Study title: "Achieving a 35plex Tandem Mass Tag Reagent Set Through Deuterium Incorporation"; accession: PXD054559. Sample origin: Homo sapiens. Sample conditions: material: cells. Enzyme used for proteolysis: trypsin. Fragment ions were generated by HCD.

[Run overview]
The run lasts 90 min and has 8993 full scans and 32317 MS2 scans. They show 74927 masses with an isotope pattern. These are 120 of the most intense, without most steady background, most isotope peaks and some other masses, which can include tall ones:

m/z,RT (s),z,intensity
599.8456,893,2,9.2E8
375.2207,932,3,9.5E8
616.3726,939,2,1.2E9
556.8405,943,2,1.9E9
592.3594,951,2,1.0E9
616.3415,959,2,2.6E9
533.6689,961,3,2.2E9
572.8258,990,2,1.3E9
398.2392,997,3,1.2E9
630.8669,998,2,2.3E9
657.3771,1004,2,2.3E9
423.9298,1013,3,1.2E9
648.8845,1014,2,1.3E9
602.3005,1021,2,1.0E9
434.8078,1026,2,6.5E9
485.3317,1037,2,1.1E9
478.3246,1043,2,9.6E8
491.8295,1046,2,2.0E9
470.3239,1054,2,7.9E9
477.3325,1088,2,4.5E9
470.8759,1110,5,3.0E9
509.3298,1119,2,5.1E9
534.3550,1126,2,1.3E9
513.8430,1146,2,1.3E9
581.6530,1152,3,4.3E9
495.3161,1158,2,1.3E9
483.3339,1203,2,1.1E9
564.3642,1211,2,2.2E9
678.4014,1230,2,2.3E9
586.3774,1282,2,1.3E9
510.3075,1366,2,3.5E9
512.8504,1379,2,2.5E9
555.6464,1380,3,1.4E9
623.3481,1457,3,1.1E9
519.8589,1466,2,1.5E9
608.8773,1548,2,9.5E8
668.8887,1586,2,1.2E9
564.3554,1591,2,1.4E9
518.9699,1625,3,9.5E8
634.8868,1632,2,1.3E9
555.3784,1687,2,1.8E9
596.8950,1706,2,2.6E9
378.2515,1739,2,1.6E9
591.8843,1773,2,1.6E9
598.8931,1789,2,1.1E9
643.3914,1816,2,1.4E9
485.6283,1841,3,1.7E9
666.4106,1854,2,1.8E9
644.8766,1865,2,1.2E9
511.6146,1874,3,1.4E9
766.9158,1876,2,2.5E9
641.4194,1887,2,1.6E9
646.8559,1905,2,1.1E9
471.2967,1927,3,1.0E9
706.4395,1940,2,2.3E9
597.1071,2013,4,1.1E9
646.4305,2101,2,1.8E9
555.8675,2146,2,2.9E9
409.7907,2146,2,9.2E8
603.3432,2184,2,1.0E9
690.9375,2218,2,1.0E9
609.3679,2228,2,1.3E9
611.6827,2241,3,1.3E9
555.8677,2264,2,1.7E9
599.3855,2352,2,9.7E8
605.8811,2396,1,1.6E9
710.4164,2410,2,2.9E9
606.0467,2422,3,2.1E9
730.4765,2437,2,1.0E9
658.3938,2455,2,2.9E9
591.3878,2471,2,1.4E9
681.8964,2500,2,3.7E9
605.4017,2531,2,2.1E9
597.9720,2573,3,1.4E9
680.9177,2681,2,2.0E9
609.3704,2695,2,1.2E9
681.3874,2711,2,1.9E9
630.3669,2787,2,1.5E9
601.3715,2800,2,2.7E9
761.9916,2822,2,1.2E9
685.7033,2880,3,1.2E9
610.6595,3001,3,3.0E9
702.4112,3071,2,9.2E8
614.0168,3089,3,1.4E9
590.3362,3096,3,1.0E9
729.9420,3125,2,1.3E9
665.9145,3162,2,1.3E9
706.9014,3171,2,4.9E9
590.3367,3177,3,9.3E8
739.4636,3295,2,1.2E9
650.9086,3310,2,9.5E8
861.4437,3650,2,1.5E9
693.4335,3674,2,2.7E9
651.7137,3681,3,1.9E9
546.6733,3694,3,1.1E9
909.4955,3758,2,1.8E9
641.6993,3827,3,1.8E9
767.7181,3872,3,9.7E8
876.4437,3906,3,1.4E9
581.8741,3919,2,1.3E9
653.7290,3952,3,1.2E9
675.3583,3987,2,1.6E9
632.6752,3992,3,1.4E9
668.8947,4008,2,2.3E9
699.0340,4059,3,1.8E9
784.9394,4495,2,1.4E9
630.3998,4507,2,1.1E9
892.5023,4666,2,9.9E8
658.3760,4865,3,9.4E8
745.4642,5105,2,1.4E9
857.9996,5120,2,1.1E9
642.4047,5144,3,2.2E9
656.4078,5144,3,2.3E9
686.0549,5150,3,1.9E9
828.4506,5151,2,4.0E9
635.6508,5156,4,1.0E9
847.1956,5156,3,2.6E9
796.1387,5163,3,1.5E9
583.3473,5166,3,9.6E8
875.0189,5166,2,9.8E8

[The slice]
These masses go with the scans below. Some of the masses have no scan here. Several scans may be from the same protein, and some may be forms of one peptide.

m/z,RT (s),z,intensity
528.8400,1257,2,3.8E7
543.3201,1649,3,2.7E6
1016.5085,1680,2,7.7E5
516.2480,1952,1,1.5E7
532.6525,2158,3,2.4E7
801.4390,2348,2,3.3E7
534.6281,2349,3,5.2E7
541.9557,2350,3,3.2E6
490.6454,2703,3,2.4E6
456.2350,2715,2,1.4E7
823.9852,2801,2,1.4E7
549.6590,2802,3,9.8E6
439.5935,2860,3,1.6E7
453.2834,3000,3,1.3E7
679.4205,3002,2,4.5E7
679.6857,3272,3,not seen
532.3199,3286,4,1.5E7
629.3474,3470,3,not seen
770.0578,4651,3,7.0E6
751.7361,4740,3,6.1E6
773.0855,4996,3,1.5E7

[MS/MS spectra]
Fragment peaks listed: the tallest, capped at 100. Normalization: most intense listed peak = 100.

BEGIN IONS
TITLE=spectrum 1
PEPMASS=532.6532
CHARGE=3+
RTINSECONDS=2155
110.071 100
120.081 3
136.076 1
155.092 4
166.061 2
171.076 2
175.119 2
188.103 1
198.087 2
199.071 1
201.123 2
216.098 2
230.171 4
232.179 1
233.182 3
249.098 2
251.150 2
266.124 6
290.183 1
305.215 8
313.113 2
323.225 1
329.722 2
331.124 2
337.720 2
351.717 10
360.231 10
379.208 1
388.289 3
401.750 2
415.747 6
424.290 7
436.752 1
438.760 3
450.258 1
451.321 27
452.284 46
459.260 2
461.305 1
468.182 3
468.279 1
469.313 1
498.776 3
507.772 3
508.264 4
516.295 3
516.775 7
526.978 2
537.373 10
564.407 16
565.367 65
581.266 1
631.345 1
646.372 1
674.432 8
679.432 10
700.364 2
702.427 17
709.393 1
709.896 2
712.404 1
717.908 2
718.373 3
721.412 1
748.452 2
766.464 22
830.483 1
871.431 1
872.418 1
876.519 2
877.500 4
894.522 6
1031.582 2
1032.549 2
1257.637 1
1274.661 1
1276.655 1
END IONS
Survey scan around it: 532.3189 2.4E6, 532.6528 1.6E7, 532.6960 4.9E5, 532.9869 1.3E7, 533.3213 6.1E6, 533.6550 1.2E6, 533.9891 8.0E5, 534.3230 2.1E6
Annotated peaks: {"y1": 451.321, "y2": 564.407, "y3": 679.432, "y4": 766.464, "y5": 894.522, "y6": 1031.582, "y6^2": 516.295, "b1": 452.284, "b2": 565.367, "b3": 702.427, "b3^2": 351.717, "b4": 830.483, "b4^2": 415.747, "b5^2": 459.260, "b6": 1032.549, "b6^2": 516.775, "y4-H2O": 748.452, "y5-H2O": 876.519, "y5-NH3": 877.500, "y5-H2O^2": 438.760, "b5-H2O^2": 450.258, "b6-H2O^2": 507.772, "b6-NH3^2": 508.264, "a1": 424.290, "a2": 537.373, "a3": 674.432, "p-NH3^3": 526.978, "int QS-CO": 188.103, "int QS-H2O": 198.087, "int QS": 216.098, "int IH": 251.150, "int HQ": 266.124, "int QSD-H2O": 313.113, "int QSD": 331.124, "int IHQ": 379.208, "int HQSD": 468.182, "Imm-H": 110.071, "Imm-F": 120.081, "cleaved tag": 305.215}
Top hit: [+304.2071]-FIHQSDLK[+304.2071], 99%
Protein: Multidrug resistance-associated protein 1 (ABCC1, P33527)

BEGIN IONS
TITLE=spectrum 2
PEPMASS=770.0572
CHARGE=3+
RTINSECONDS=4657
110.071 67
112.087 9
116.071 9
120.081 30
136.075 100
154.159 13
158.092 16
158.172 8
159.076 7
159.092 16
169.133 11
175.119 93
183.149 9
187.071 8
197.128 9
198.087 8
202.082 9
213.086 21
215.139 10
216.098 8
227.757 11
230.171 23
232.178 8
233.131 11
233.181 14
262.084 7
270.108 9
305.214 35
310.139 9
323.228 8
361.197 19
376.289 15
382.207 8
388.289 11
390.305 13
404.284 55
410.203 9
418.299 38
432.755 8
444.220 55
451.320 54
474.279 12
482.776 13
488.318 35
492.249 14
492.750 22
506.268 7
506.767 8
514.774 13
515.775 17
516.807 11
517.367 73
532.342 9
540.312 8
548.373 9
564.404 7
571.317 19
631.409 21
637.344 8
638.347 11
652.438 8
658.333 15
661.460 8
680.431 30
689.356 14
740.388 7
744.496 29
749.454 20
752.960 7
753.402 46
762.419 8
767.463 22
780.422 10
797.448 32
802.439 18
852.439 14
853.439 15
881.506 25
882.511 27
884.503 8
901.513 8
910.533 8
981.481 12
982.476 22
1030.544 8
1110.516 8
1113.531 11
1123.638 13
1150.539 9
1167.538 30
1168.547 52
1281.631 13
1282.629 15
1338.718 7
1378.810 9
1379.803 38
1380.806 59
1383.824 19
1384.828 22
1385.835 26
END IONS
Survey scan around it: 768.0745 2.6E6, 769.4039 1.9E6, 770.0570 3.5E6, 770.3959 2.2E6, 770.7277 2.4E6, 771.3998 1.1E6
Annotated peaks: {"y1": 175.119, "y2": 361.197, "y3": 474.279, "y4": 637.344, "y6": 852.439, "y7": 981.481, "y8": 1110.516, "y9": 1167.538, "b1": 404.284, "b2": 517.367, "b3": 680.431, "b4": 767.463, "b5": 881.506, "y1-NH3": 158.092, "b4-H2O": 749.454, "a1": 376.289, "a3": 652.438, "int NTYL": 492.249, "Imm-R-NH3": 112.087, "Imm-Y": 136.075, "Imm-W": 159.092, "cleaved tag": 305.214, "y6 isotope": 853.439, "b5 isotope": 882.511}
Top hit: [+304.2071]-VLYSNM[+15.9949]LGEENTYLWR, 99%
Protein: Solute carrier family 25 member 3 (SLC25A3, Q00325)

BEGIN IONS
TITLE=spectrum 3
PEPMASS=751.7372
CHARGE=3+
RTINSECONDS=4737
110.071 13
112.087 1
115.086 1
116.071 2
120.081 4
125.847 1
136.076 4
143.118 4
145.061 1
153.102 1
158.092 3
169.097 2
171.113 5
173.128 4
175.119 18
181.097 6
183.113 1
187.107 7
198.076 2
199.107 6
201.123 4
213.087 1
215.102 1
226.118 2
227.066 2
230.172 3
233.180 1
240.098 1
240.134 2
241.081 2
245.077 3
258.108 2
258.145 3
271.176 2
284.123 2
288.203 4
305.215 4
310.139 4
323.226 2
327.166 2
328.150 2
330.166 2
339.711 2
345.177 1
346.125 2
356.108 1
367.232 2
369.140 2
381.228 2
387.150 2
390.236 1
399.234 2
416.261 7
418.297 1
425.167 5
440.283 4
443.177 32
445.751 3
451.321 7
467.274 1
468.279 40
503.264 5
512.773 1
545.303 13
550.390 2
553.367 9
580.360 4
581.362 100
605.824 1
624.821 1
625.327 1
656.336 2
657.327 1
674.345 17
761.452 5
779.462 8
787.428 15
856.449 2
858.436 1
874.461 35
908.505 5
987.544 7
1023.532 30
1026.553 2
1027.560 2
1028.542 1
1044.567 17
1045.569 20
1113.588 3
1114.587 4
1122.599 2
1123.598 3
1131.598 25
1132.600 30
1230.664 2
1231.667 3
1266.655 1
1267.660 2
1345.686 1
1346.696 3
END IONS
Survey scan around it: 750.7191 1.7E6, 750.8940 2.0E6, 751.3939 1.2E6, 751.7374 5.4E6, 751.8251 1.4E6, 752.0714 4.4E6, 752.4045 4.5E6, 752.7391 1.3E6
Annotated peaks: {"y1": 175.119, "y2": 288.203, "y3": 416.261, "y4": 545.303, "y5": 674.345, "y6": 787.428, "y7": 874.461, "y8": 987.544, "y9": 1044.567, "y10": 1131.598, "y11": 1230.664, "y12": 1345.686, "b1": 468.279, "b2": 581.362, "b4": 779.462, "b5": 908.505, "b6": 1023.532, "b7": 1122.599, "b9": 1266.655, "y1-NH3": 158.092, "y2-NH3": 271.176, "y3-NH3": 399.234, "y5-H2O": 656.336, "y7-H2O": 856.449, "y9-H2O": 1026.553, "y10-H2O": 1113.588, "b4-H2O": 761.452, "a1": 440.283, "a2": 553.367, "int GL-CO": 143.118, "int SG": 145.061, "int VS-H2O": 169.097, "int GL": 171.113, "int LS-CO": 173.128, "int PT-H2O": 181.097, "int LS-H2O": 183.113, "int VS": 187.107, "int PT": 199.107, "int LS": 201.123, "int DV": 215.102, "int ED-H2O": 227.066, "int EQ-H2O": 240.098, "int SGL-H2O": 240.134, "int ED": 245.077, "int EQ": 258.108, "int SGL": 258.145, "int PTE-H2O": 310.139, "int PTE": 328.150, "int SLE": 330.166, "int SGLS": 345.177, "int TED": 346.125, "int EEQ-H2O": 369.140, "int EEQ": 387.150, "int PTED": 443.177, "Imm-R-NH3": 112.087, "Imm-Y": 136.076, "cleaved tag": 305.215, "y9-H2O isotope": 1027.560, "y9 isotope": 1045.569, "y10-H2O isotope": 1114.587, "b7 isotope": 1123.598, "y10 isotope": 1132.600}
Top hit: [+304.2071]-YIPTEDVSGLSLEEQLR, 99%
Protein: Baculoviral IAP repeat-containing protein 2 (BIRC2, Q13490)

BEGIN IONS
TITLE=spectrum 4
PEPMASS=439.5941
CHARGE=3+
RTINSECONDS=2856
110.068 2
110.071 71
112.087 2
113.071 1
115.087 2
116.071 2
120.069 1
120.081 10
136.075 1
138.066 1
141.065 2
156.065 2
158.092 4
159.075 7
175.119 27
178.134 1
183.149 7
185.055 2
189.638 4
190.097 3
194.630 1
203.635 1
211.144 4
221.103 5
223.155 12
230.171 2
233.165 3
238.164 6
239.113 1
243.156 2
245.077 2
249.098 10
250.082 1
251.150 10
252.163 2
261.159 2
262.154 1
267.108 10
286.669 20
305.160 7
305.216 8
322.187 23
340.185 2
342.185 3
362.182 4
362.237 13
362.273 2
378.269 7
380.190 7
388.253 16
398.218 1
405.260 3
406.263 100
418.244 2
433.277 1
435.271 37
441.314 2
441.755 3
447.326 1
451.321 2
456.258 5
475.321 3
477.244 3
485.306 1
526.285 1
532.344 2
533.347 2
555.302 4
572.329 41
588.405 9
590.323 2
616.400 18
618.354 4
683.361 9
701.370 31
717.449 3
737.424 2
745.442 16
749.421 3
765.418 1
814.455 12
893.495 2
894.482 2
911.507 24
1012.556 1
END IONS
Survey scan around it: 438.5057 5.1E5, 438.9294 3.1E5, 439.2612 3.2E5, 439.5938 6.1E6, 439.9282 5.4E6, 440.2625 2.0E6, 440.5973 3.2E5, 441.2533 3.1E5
Annotated peaks: {"y1": 175.119, "y2": 322.187, "y3": 435.271, "y4": 572.329, "y4^2": 286.669, "y5": 701.370, "y6": 814.455, "y7": 911.507, "y7^2": 456.258, "b1": 406.263, "b3": 616.400, "b4": 745.442, "b5^2": 441.755, "y1-NH3": 158.092, "y2-NH3": 305.160, "y3-NH3": 418.244, "y4-NH3": 555.302, "y5-H2O": 683.361, "y5-H2O^2": 342.185, "y7-H2O": 893.495, "y7-NH3": 894.482, "b2-H2O": 485.306, "a1": 378.269, "a2": 475.321, "a3": 588.405, "a4": 717.449, "int PL-CO": 183.149, "int PL": 211.144, "int HI-CO": 223.155, "int IF-CO": 233.165, "int EH-CO": 239.113, "int EH-H2O": 249.098, "int HI": 251.150, "int IF": 261.159, "int EH": 267.108, "int PLE": 340.185, "int LEH-H2O": 362.182, "int LEH": 380.190, "int HIF": 398.218, "int PLEH": 477.244, "Imm-H": 110.071, "Imm-R-NH3": 112.087, "Imm-F": 120.081, "cleaved tag": 305.216}
Top hit: [+304.2071]-TPLEHIFR, 99%
Protein: Raftlin (RFTN1, Q14699)

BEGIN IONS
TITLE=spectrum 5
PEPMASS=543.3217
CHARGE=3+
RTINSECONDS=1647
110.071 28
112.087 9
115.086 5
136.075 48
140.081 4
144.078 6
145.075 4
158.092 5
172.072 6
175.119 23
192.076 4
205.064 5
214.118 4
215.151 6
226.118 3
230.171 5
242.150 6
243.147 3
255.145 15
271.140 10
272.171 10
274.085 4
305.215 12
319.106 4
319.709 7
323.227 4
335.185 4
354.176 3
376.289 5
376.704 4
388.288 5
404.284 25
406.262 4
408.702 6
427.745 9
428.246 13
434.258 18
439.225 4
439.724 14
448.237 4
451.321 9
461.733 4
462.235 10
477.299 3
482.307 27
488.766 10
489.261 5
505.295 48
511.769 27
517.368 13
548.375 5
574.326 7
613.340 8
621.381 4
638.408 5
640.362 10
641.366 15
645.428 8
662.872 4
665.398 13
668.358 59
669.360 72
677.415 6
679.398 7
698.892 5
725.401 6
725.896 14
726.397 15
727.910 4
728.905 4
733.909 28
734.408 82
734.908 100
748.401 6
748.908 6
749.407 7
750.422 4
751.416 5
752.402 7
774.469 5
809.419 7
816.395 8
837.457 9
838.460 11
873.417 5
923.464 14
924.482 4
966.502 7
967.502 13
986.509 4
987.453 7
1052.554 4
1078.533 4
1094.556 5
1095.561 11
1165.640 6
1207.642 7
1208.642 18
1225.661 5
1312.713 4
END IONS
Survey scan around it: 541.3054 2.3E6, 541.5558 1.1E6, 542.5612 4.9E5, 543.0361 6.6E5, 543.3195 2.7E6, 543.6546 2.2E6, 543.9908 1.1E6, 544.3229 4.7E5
Annotated peaks: {"y1": 175.119, "y2": 272.171, "y4": 482.307, "y5": 638.408, "y5^2": 319.709, "y7^2": 427.745, "b1": 404.284, "b2": 517.368, "b3": 645.428, "b4": 774.469, "y1-NH3": 158.092, "y2-NH3": 255.145, "y5-NH3": 621.381, "y6-NH3": 750.422, "y7-NH3": 837.457, "y8-NH3": 966.502, "y9-NH3": 1094.556, "y10-NH3": 1207.642, "b8-H2O^2": 613.340, "a1": 376.289, "Imm-R-NH3": 112.087, "cleaved tag": 305.215}
Top hit: [+304.2071]-VLQESERPLPR, 99%
Protein: Sterol regulatory element-binding protein 1 (SREBF1, P36956)

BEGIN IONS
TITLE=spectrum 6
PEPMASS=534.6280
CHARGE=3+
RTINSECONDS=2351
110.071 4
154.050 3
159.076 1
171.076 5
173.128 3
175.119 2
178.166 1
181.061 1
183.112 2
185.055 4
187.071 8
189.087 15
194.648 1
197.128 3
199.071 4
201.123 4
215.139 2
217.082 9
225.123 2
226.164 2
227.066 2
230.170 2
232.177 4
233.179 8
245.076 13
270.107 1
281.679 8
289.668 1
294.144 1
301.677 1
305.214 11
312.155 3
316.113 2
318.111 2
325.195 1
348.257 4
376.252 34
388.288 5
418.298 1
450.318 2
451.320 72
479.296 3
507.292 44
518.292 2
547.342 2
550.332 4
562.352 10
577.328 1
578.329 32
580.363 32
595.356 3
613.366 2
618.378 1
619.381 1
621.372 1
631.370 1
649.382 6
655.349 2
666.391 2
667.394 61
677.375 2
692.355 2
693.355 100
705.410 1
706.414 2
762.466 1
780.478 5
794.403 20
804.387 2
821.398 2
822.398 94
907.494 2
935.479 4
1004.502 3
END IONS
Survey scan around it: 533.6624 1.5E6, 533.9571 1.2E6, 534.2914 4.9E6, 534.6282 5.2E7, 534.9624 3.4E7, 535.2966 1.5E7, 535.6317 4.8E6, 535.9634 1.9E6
Annotated peaks: {"y1": 451.320, "y1^2": 226.164, "y2": 580.363, "y3": 667.394, "y4": 780.478, "b1": 376.252, "b2": 507.292, "b3": 578.329, "b4": 693.355, "b5": 822.398, "b6": 935.479, "y2-H2O": 562.352, "y2-H2O^2": 281.679, "y3-H2O": 649.382, "y3-H2O^2": 325.195, "y4-H2O": 762.466, "b5-H2O": 804.387, "b7-H2O": 1004.502, "a1": 348.257, "a2": 479.296, "a3": 550.332, "a5": 794.403, "int AD-CO": 159.076, "int LS-CO": 173.128, "int LS-H2O": 183.112, "int AD": 187.071, "int SE-CO": 189.087, "int SE-H2O": 199.071, "int LS": 201.123, "int SE": 217.082, "int DE-H2O": 227.066, "int DE": 245.076, "int ADE": 316.113, "int MAD": 318.111, "cleaved tag": 305.214}
Top hit: [+304.2071]-AMADELSEK[+304.2071], 99%
Protein: Caveolin-1 (CAV1, Q03135)
Probably co-isolated: [+304.2071]-IEASLQHEITR [z=3] - y1 175.119, y4 518.292, b2 547.342, b3 618.378, y5 655.349, b4 705.410

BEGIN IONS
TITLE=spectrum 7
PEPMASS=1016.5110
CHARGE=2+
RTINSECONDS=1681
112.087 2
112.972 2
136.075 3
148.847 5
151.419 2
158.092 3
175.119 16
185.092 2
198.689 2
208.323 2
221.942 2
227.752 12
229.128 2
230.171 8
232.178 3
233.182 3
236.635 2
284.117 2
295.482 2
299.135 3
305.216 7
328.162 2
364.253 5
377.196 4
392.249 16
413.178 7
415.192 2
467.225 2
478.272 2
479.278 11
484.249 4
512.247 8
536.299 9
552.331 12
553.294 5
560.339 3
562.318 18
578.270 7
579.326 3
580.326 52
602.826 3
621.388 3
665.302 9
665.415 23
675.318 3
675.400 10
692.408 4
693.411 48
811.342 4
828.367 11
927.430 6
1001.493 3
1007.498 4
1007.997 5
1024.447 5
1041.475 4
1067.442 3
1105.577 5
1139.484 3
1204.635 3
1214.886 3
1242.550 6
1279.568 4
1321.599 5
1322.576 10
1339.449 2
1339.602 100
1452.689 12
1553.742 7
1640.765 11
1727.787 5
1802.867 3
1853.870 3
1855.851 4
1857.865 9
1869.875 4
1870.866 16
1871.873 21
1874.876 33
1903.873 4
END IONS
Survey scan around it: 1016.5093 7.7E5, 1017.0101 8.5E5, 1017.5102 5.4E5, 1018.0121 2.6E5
Annotated peaks: {"y1": 175.119, "y3": 377.196, "y6": 578.270, "y7": 665.302, "y8": 828.367, "y9": 927.430, "y10": 1041.475, "y12": 1242.550, "y13": 1339.602, "y14": 1452.689, "y15": 1553.742, "y16": 1640.765, "b1": 392.249, "b2": 479.278, "b3": 580.326, "b4": 693.411, "b8": 1105.577, "y1-NH3": 158.092, "y2-NH3": 229.128, "y8-NH3": 811.342, "y10-NH3": 1024.447, "y13-H2O": 1321.599, "y13-NH3": 1322.576, "b3-H2O": 562.318, "b4-H2O": 675.400, "a1": 364.253, "a3": 552.331, "a4": 665.415, "p-H2O^2": 1007.498, "p-NH3^2": 1007.997, "int PS": 185.092, "int PSN": 299.135, "int NNV": 328.162, "int PSNN": 413.178, "int SNNV": 415.192, "int PSNNV": 512.247, "Imm-R-NH3": 112.087, "Imm-Y": 136.075, "cleaved tag": 305.216}
Top hit: [+304.2071]-SSTIPSNNVYSGGSMAR, 99%
Protein: Serine/threonine-protein kinase MARK1 (MARK1, Q9P0L2)

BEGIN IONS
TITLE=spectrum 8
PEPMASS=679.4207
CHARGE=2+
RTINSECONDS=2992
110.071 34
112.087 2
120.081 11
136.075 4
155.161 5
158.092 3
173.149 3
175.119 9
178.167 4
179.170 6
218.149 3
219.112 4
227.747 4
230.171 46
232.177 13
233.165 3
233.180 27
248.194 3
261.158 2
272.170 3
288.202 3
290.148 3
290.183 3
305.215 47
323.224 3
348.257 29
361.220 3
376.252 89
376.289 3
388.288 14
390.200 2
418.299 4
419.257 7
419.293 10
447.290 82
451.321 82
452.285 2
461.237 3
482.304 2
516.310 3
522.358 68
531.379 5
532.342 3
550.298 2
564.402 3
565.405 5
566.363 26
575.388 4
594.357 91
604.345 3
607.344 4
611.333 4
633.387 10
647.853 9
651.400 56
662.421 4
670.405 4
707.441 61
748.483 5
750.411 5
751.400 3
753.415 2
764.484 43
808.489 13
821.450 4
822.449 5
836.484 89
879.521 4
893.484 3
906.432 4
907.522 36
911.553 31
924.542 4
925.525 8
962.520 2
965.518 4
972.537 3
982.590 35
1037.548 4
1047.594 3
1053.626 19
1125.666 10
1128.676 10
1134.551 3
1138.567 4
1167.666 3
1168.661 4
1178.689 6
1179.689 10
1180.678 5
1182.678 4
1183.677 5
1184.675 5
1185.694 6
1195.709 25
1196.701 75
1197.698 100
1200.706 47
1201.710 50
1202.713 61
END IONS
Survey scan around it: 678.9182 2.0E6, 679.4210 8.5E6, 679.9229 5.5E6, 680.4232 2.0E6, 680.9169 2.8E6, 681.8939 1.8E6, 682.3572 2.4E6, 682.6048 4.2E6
Annotated peaks: {"y1": 451.321, "y2": 522.358, "y3": 651.400, "y4": 764.484, "y5": 911.553, "y6": 982.590, "b1": 376.252, "b2": 447.290, "b3": 594.357, "b4": 707.441, "b5": 836.484, "b6": 907.522, "y3-H2O": 633.387, "a1": 348.257, "a2": 419.293, "a3": 566.363, "a5": 808.489, "a6": 879.521, "int AF": 219.112, "int FL-CO": 233.165, "int FL": 261.158, "int FLE": 390.200, "int AFLE": 461.237, "Imm-F": 120.081, "cleaved tag": 305.215}
Top hit: [+304.2071]-AAFLEAK[+304.2071], 99%
Protein: Chromobox protein homolog 8 (CBX8, Q9HC52)

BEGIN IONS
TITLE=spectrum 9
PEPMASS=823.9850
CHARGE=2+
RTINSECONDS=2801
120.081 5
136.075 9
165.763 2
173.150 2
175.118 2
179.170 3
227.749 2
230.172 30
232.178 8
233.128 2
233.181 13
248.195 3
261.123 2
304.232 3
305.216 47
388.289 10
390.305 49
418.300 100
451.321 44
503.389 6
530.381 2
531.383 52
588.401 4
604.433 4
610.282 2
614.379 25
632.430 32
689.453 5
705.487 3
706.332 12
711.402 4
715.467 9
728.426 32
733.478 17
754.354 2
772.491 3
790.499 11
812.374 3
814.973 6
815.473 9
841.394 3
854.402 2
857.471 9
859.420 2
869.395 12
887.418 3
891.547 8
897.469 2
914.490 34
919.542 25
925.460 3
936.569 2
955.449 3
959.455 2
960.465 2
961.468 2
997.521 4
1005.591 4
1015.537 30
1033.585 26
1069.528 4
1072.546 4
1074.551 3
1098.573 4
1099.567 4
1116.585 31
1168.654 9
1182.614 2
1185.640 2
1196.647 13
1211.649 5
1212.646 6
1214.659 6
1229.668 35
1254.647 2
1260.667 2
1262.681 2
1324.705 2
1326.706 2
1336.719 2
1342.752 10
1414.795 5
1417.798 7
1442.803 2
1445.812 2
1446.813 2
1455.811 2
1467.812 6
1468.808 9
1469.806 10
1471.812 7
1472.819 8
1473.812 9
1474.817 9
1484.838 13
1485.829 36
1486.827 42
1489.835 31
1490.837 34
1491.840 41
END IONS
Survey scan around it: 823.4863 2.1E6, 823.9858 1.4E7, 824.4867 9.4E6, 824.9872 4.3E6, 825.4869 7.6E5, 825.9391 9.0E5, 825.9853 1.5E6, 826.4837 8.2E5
Annotated peaks: {"y1": 451.321, "y2": 614.379, "y3": 728.426, "y4": 857.471, "y5": 914.490, "y6": 1015.537, "y7": 1116.585, "y8": 1229.668, "b1": 418.300, "b2": 531.383, "b3": 632.430, "b4": 733.478, "b5": 790.499, "b6": 919.542, "b7": 1033.585, "b8": 1196.647, "y3-NH3": 711.402, "y5-NH3": 897.469, "y6-H2O": 997.521, "y7-H2O": 1098.573, "y7-NH3": 1099.567, "y8-H2O": 1211.649, "y8-NH3": 1212.646, "b4-H2O": 715.467, "b5-H2O": 772.491, "a1": 390.305, "a2": 503.389, "a3": 604.433, "a4": 705.487, "a6": 891.547, "a7": 1005.591, "a8": 1168.654, "p-H2O^2": 814.973, "p-NH3^2": 815.473, "Imm-Y": 136.075, "cleaved tag": 305.216}
Top hit: [+304.2071]-ILTTGENYK[+304.2071], 99%
Protein: Baculoviral IAP repeat-containing protein 2 (BIRC2, Q13490)

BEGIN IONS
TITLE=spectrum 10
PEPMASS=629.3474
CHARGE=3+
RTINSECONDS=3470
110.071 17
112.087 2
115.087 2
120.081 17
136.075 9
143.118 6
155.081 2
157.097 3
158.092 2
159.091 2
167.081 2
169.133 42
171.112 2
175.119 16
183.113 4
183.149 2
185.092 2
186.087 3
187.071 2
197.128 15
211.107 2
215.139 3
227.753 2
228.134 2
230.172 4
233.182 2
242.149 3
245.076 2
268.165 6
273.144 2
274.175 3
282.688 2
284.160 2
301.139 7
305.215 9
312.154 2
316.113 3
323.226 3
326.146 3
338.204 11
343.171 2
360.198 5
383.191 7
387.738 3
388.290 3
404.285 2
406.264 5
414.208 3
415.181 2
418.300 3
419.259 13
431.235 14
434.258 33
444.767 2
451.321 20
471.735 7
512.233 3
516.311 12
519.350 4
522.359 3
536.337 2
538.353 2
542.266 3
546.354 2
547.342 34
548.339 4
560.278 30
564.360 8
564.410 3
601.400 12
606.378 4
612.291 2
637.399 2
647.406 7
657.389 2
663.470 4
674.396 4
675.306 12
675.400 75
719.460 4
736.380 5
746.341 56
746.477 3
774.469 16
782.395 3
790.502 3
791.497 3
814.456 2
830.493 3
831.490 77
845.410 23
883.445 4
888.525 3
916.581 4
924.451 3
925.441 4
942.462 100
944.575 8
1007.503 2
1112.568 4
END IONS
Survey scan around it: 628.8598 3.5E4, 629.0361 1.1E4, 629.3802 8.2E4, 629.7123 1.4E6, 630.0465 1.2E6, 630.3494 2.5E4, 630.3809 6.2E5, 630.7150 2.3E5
Annotated peaks: {"y1": 175.119, "y3": 360.198, "y4": 431.235, "y5": 560.278, "y6": 675.306, "y7": 746.341, "y8": 845.410, "y9": 942.462, "y9^2": 471.735, "y11": 1112.568, "b1": 434.258, "b2": 547.342, "b3": 675.400, "b4": 774.469, "b5": 831.490, "b6": 944.575, "y1-NH3": 158.092, "y3-NH3": 343.171, "y4-NH3": 414.208, "y5-H2O": 542.266, "y9-H2O": 924.451, "y9-NH3": 925.441, "b3-H2O": 657.389, "b5-NH3": 814.456, "a1": 406.264, "a2": 519.350, "a3": 647.406, "a4": 746.477, "a6": 916.581, "int GI-CO": 143.118, "int VG": 157.097, "int PV-CO": 169.133, "int GI": 171.112, "int GQ": 186.087, "int AD": 187.071, "int PV": 197.128, "int QV": 228.134, "int LQ": 242.149, "int DE": 245.076, "int GIP": 268.165, "int ADE": 316.113, "int PVAD": 383.191, "int VADE": 415.181, "int PVADE": 512.233, "Imm-R-NH3": 112.087, "cleaved tag": 305.215}
Top hit: [+304.2071]-ELQVGIPVADEAGQR, 99%
Protein: Sideroflexin-3 (SFXN3, Q9BWM7)

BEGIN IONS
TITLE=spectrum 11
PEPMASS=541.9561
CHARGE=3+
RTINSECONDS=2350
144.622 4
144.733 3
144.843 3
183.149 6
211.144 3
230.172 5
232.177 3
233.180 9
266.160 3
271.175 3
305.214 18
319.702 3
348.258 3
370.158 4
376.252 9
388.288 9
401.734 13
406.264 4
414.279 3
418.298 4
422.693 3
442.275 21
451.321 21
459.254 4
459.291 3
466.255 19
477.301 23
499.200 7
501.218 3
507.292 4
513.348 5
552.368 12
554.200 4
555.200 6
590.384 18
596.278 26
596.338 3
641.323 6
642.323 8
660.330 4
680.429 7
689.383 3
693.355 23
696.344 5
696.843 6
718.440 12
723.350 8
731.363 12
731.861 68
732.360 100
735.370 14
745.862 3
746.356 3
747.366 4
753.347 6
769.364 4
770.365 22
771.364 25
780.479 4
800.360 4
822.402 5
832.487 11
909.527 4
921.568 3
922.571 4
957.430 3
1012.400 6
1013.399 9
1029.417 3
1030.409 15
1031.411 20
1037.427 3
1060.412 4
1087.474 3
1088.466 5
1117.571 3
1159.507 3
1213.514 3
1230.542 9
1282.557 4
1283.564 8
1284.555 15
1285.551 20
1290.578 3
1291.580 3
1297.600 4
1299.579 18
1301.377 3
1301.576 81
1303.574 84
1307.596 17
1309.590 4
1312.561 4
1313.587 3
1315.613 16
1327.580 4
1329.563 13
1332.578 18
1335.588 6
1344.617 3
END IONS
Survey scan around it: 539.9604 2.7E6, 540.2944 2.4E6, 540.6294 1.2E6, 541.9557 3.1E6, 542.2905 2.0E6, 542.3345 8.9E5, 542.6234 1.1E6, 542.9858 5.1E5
Annotated peaks: {"y1": 451.321, "y3": 689.383, "y4^2": 401.734, "y5^2": 466.255, "y7": 1117.571, "b1": 376.252, "b2": 507.292, "b4": 693.355, "b5": 822.402, "a1": 348.258, "cleaved tag": 305.214}
Top hit: [+304.2071]-AMADELSEK[+304.2071] + a sodium ion in place of a proton (+21.982 Da) (site open), 40%
Protein: Caveolin-1 (CAV1, Q03135), if the peptide is right

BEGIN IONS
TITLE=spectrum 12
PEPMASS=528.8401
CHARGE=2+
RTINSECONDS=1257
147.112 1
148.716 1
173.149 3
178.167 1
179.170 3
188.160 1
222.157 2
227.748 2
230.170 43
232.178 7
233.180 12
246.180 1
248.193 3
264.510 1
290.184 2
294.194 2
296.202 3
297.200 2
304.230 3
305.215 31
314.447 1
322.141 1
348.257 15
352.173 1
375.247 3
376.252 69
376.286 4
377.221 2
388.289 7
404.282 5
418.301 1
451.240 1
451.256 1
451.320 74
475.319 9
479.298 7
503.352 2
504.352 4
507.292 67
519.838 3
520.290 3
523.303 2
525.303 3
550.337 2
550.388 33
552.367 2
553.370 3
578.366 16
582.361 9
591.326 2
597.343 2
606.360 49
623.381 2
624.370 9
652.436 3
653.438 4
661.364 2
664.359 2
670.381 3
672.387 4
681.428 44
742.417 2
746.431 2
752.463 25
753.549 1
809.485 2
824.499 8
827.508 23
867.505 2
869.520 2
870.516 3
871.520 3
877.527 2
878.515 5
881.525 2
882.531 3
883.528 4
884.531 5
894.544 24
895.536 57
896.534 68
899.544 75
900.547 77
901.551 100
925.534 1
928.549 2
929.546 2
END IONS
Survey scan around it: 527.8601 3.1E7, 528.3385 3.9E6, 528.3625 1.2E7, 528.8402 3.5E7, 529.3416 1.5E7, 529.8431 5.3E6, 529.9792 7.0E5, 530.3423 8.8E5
Annotated peaks: -
Top hit: unknown

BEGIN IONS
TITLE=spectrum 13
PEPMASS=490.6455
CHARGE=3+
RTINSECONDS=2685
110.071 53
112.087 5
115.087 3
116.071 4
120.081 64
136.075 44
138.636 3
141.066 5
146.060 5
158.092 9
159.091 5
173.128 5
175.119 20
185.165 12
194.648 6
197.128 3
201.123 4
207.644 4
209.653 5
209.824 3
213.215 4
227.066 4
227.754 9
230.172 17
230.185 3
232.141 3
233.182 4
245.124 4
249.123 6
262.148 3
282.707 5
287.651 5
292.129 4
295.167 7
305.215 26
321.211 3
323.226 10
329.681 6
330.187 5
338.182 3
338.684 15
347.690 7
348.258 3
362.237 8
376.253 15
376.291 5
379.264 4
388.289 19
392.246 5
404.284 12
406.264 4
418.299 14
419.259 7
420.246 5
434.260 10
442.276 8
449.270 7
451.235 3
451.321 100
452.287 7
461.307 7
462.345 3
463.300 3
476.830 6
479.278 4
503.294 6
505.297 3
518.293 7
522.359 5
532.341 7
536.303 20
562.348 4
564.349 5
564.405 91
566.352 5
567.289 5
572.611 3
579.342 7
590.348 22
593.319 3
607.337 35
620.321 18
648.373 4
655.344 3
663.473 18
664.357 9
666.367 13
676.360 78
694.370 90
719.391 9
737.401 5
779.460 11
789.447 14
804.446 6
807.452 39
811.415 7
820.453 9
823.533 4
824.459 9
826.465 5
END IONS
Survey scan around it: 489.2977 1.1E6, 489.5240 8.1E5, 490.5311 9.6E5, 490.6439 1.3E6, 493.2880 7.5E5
Annotated peaks: {"y1": 451.321, "y2": 564.405, "y2^2": 282.707, "y3": 663.473, "b1": 362.237, "b2": 449.270, "b3": 536.303, "b4": 607.337, "b5": 694.370, "b6": 807.452, "b3-H2O": 518.293, "b5-H2O": 676.360, "b6-H2O": 789.447, "a4": 579.342, "a6": 779.460, "int SL-CO": 173.128, "int SL": 201.123, "cleaved tag": 305.215}
Top hit: [+304.2071]-GSSASLVLK[+304.2071], 99%
Protein: Solute carrier family 25 member 3 (SLC25A3, Q00325)

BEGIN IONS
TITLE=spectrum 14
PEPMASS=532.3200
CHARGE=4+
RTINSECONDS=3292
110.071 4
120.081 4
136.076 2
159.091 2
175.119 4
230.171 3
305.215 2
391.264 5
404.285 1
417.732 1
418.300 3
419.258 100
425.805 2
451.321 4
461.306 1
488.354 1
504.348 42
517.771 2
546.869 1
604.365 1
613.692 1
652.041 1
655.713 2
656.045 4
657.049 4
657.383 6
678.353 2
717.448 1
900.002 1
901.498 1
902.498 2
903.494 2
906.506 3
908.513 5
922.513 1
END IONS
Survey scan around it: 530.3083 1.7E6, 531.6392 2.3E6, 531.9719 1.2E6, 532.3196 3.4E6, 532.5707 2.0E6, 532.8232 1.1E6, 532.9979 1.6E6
Annotated peaks: {"y1": 175.119, "y5": 678.353, "y6^2": 417.732, "y8^2": 517.771, "b1": 418.300, "b2^2": 425.805, "b4^2": 546.869, "b10^3": 613.692, "Imm-F": 120.081, "cleaved tag": 305.215}
Top hit: [+304.2071]-IK[+304.2071]LEAERFENLR, 90%
Protein: Serine--tRNA ligase, cytoplasmic (SARS1, P49591)

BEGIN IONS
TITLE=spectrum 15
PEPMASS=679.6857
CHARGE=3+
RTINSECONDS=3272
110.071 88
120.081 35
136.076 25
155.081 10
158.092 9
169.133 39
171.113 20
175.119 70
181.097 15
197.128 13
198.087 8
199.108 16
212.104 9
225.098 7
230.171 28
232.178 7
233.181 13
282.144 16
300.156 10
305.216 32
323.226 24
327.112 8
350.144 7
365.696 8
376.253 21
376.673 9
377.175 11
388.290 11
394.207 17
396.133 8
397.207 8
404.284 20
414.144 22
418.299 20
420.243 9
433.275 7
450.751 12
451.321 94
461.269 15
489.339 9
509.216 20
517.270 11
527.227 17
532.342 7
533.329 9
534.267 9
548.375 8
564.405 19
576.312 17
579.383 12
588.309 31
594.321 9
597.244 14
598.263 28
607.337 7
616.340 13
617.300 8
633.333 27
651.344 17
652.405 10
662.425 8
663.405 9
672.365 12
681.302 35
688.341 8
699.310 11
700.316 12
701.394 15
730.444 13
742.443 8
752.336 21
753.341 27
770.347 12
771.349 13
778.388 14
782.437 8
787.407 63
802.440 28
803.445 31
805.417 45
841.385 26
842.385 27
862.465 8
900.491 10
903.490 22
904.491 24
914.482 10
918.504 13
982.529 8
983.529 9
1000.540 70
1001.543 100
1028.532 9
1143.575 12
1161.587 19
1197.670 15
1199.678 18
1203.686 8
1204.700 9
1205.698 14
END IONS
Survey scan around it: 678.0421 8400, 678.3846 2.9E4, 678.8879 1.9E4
Annotated peaks: {"y1": 175.119, "y4": 517.270, "y5": 588.309, "y6": 701.394, "y7": 802.440, "y8": 903.490, "y9": 1000.540, "b2": 327.112, "b3": 414.144, "b4": 527.227, "b5": 598.263, "b6": 699.310, "b7": 770.347, "b8": 841.385, "y1-NH3": 158.092, "y9-H2O": 982.529, "y16-H2O^2": 803.445, "b3-CH4SO": 350.144, "b3-H2O": 396.133, "b4-H2O": 509.216, "b5-CH4SO": 534.267, "b6-H2O": 681.302, "b7-H2O": 752.336, "b7-H2O^2": 376.673, "int PTT-H2O": 282.144, "int PTT": 300.156, "Imm-H": 110.071, "b8 isotope": 842.385, "y8 isotope": 904.491, "y9-H2O isotope": 983.529}
Top hit: [+42.0106]-M[+15.9949]HSLATAAPVPTTLAQVDR, 99%
Protein: CCR4-NOT transcription complex subunit 9 (CNOT9, Q92600)

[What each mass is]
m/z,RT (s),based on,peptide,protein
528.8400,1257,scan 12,unlabelled,-
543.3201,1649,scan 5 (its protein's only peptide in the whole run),[+304.2071]-VLQESERPLPR,SREBF1 (rests on one peptide)
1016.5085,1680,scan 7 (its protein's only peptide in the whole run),[+304.2071]-SSTIPSNNVYSGGSMAR,MARK1 (rests on one peptide)
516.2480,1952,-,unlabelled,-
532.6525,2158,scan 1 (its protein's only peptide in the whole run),[+304.2071]-FIHQSDLK[+304.2071],ABCC1 (rests on one peptide)
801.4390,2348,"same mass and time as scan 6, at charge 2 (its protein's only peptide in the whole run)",[+304.2071]-AMADELSEK[+304.2071],CAV1 (rests on one peptide)
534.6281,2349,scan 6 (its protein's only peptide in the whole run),[+304.2071]-AMADELSEK[+304.2071],CAV1 (rests on one peptide)
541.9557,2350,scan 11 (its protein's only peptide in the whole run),[+304.2071]-AMADELSEK[+304.2071] with a sodium ion in place of a proton (+21.982 Da); the site is not settled (only a guess),"CAV1, if the peptide is right (rests on one peptide)"
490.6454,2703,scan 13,[+304.2071]-GSSASLVLK[+304.2071],SLC25A3
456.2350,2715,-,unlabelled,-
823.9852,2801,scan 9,[+304.2071]-ILTTGENYK[+304.2071],BIRC2
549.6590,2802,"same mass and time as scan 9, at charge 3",[+304.2071]-ILTTGENYK[+304.2071],BIRC2
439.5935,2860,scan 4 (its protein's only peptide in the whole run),[+304.2071]-TPLEHIFR,RFTN1 (rests on one peptide)
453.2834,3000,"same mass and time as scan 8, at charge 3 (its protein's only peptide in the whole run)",[+304.2071]-AAFLEAK[+304.2071],CBX8 (rests on one peptide)
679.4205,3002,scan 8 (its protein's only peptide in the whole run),[+304.2071]-AAFLEAK[+304.2071],CBX8 (rests on one peptide)
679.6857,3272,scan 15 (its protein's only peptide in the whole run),[+42.0106]-M[+15.9949]HSLATAAPVPTTLAQVDR,CNOT9 (rests on one peptide)
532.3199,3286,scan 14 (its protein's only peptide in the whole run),[+304.2071]-IK[+304.2071]LEAERFENLR,SARS1 (rests on one peptide)
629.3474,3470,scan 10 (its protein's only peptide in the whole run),[+304.2071]-ELQVGIPVADEAGQR,SFXN3 (rests on one peptide)
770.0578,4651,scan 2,[+304.2071]-VLYSNM[+15.9949]LGEENTYLWR,SLC25A3
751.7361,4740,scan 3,[+304.2071]-YIPTEDVSGLSLEEQLR,BIRC2
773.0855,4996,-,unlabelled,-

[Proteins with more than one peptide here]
- Scans 2 and 13: 2 peptides of Solute carrier family 25 member 3 (SLC25A3, Q00325). These scans cover residues 146-161 and 296-304 of its 362 residues.
- Scans 3 and 9: 2 peptides of Baculoviral IAP repeat-containing protein 2 (BIRC2, Q13490). These scans cover residues 417-425 and 547-563 of its 618 residues.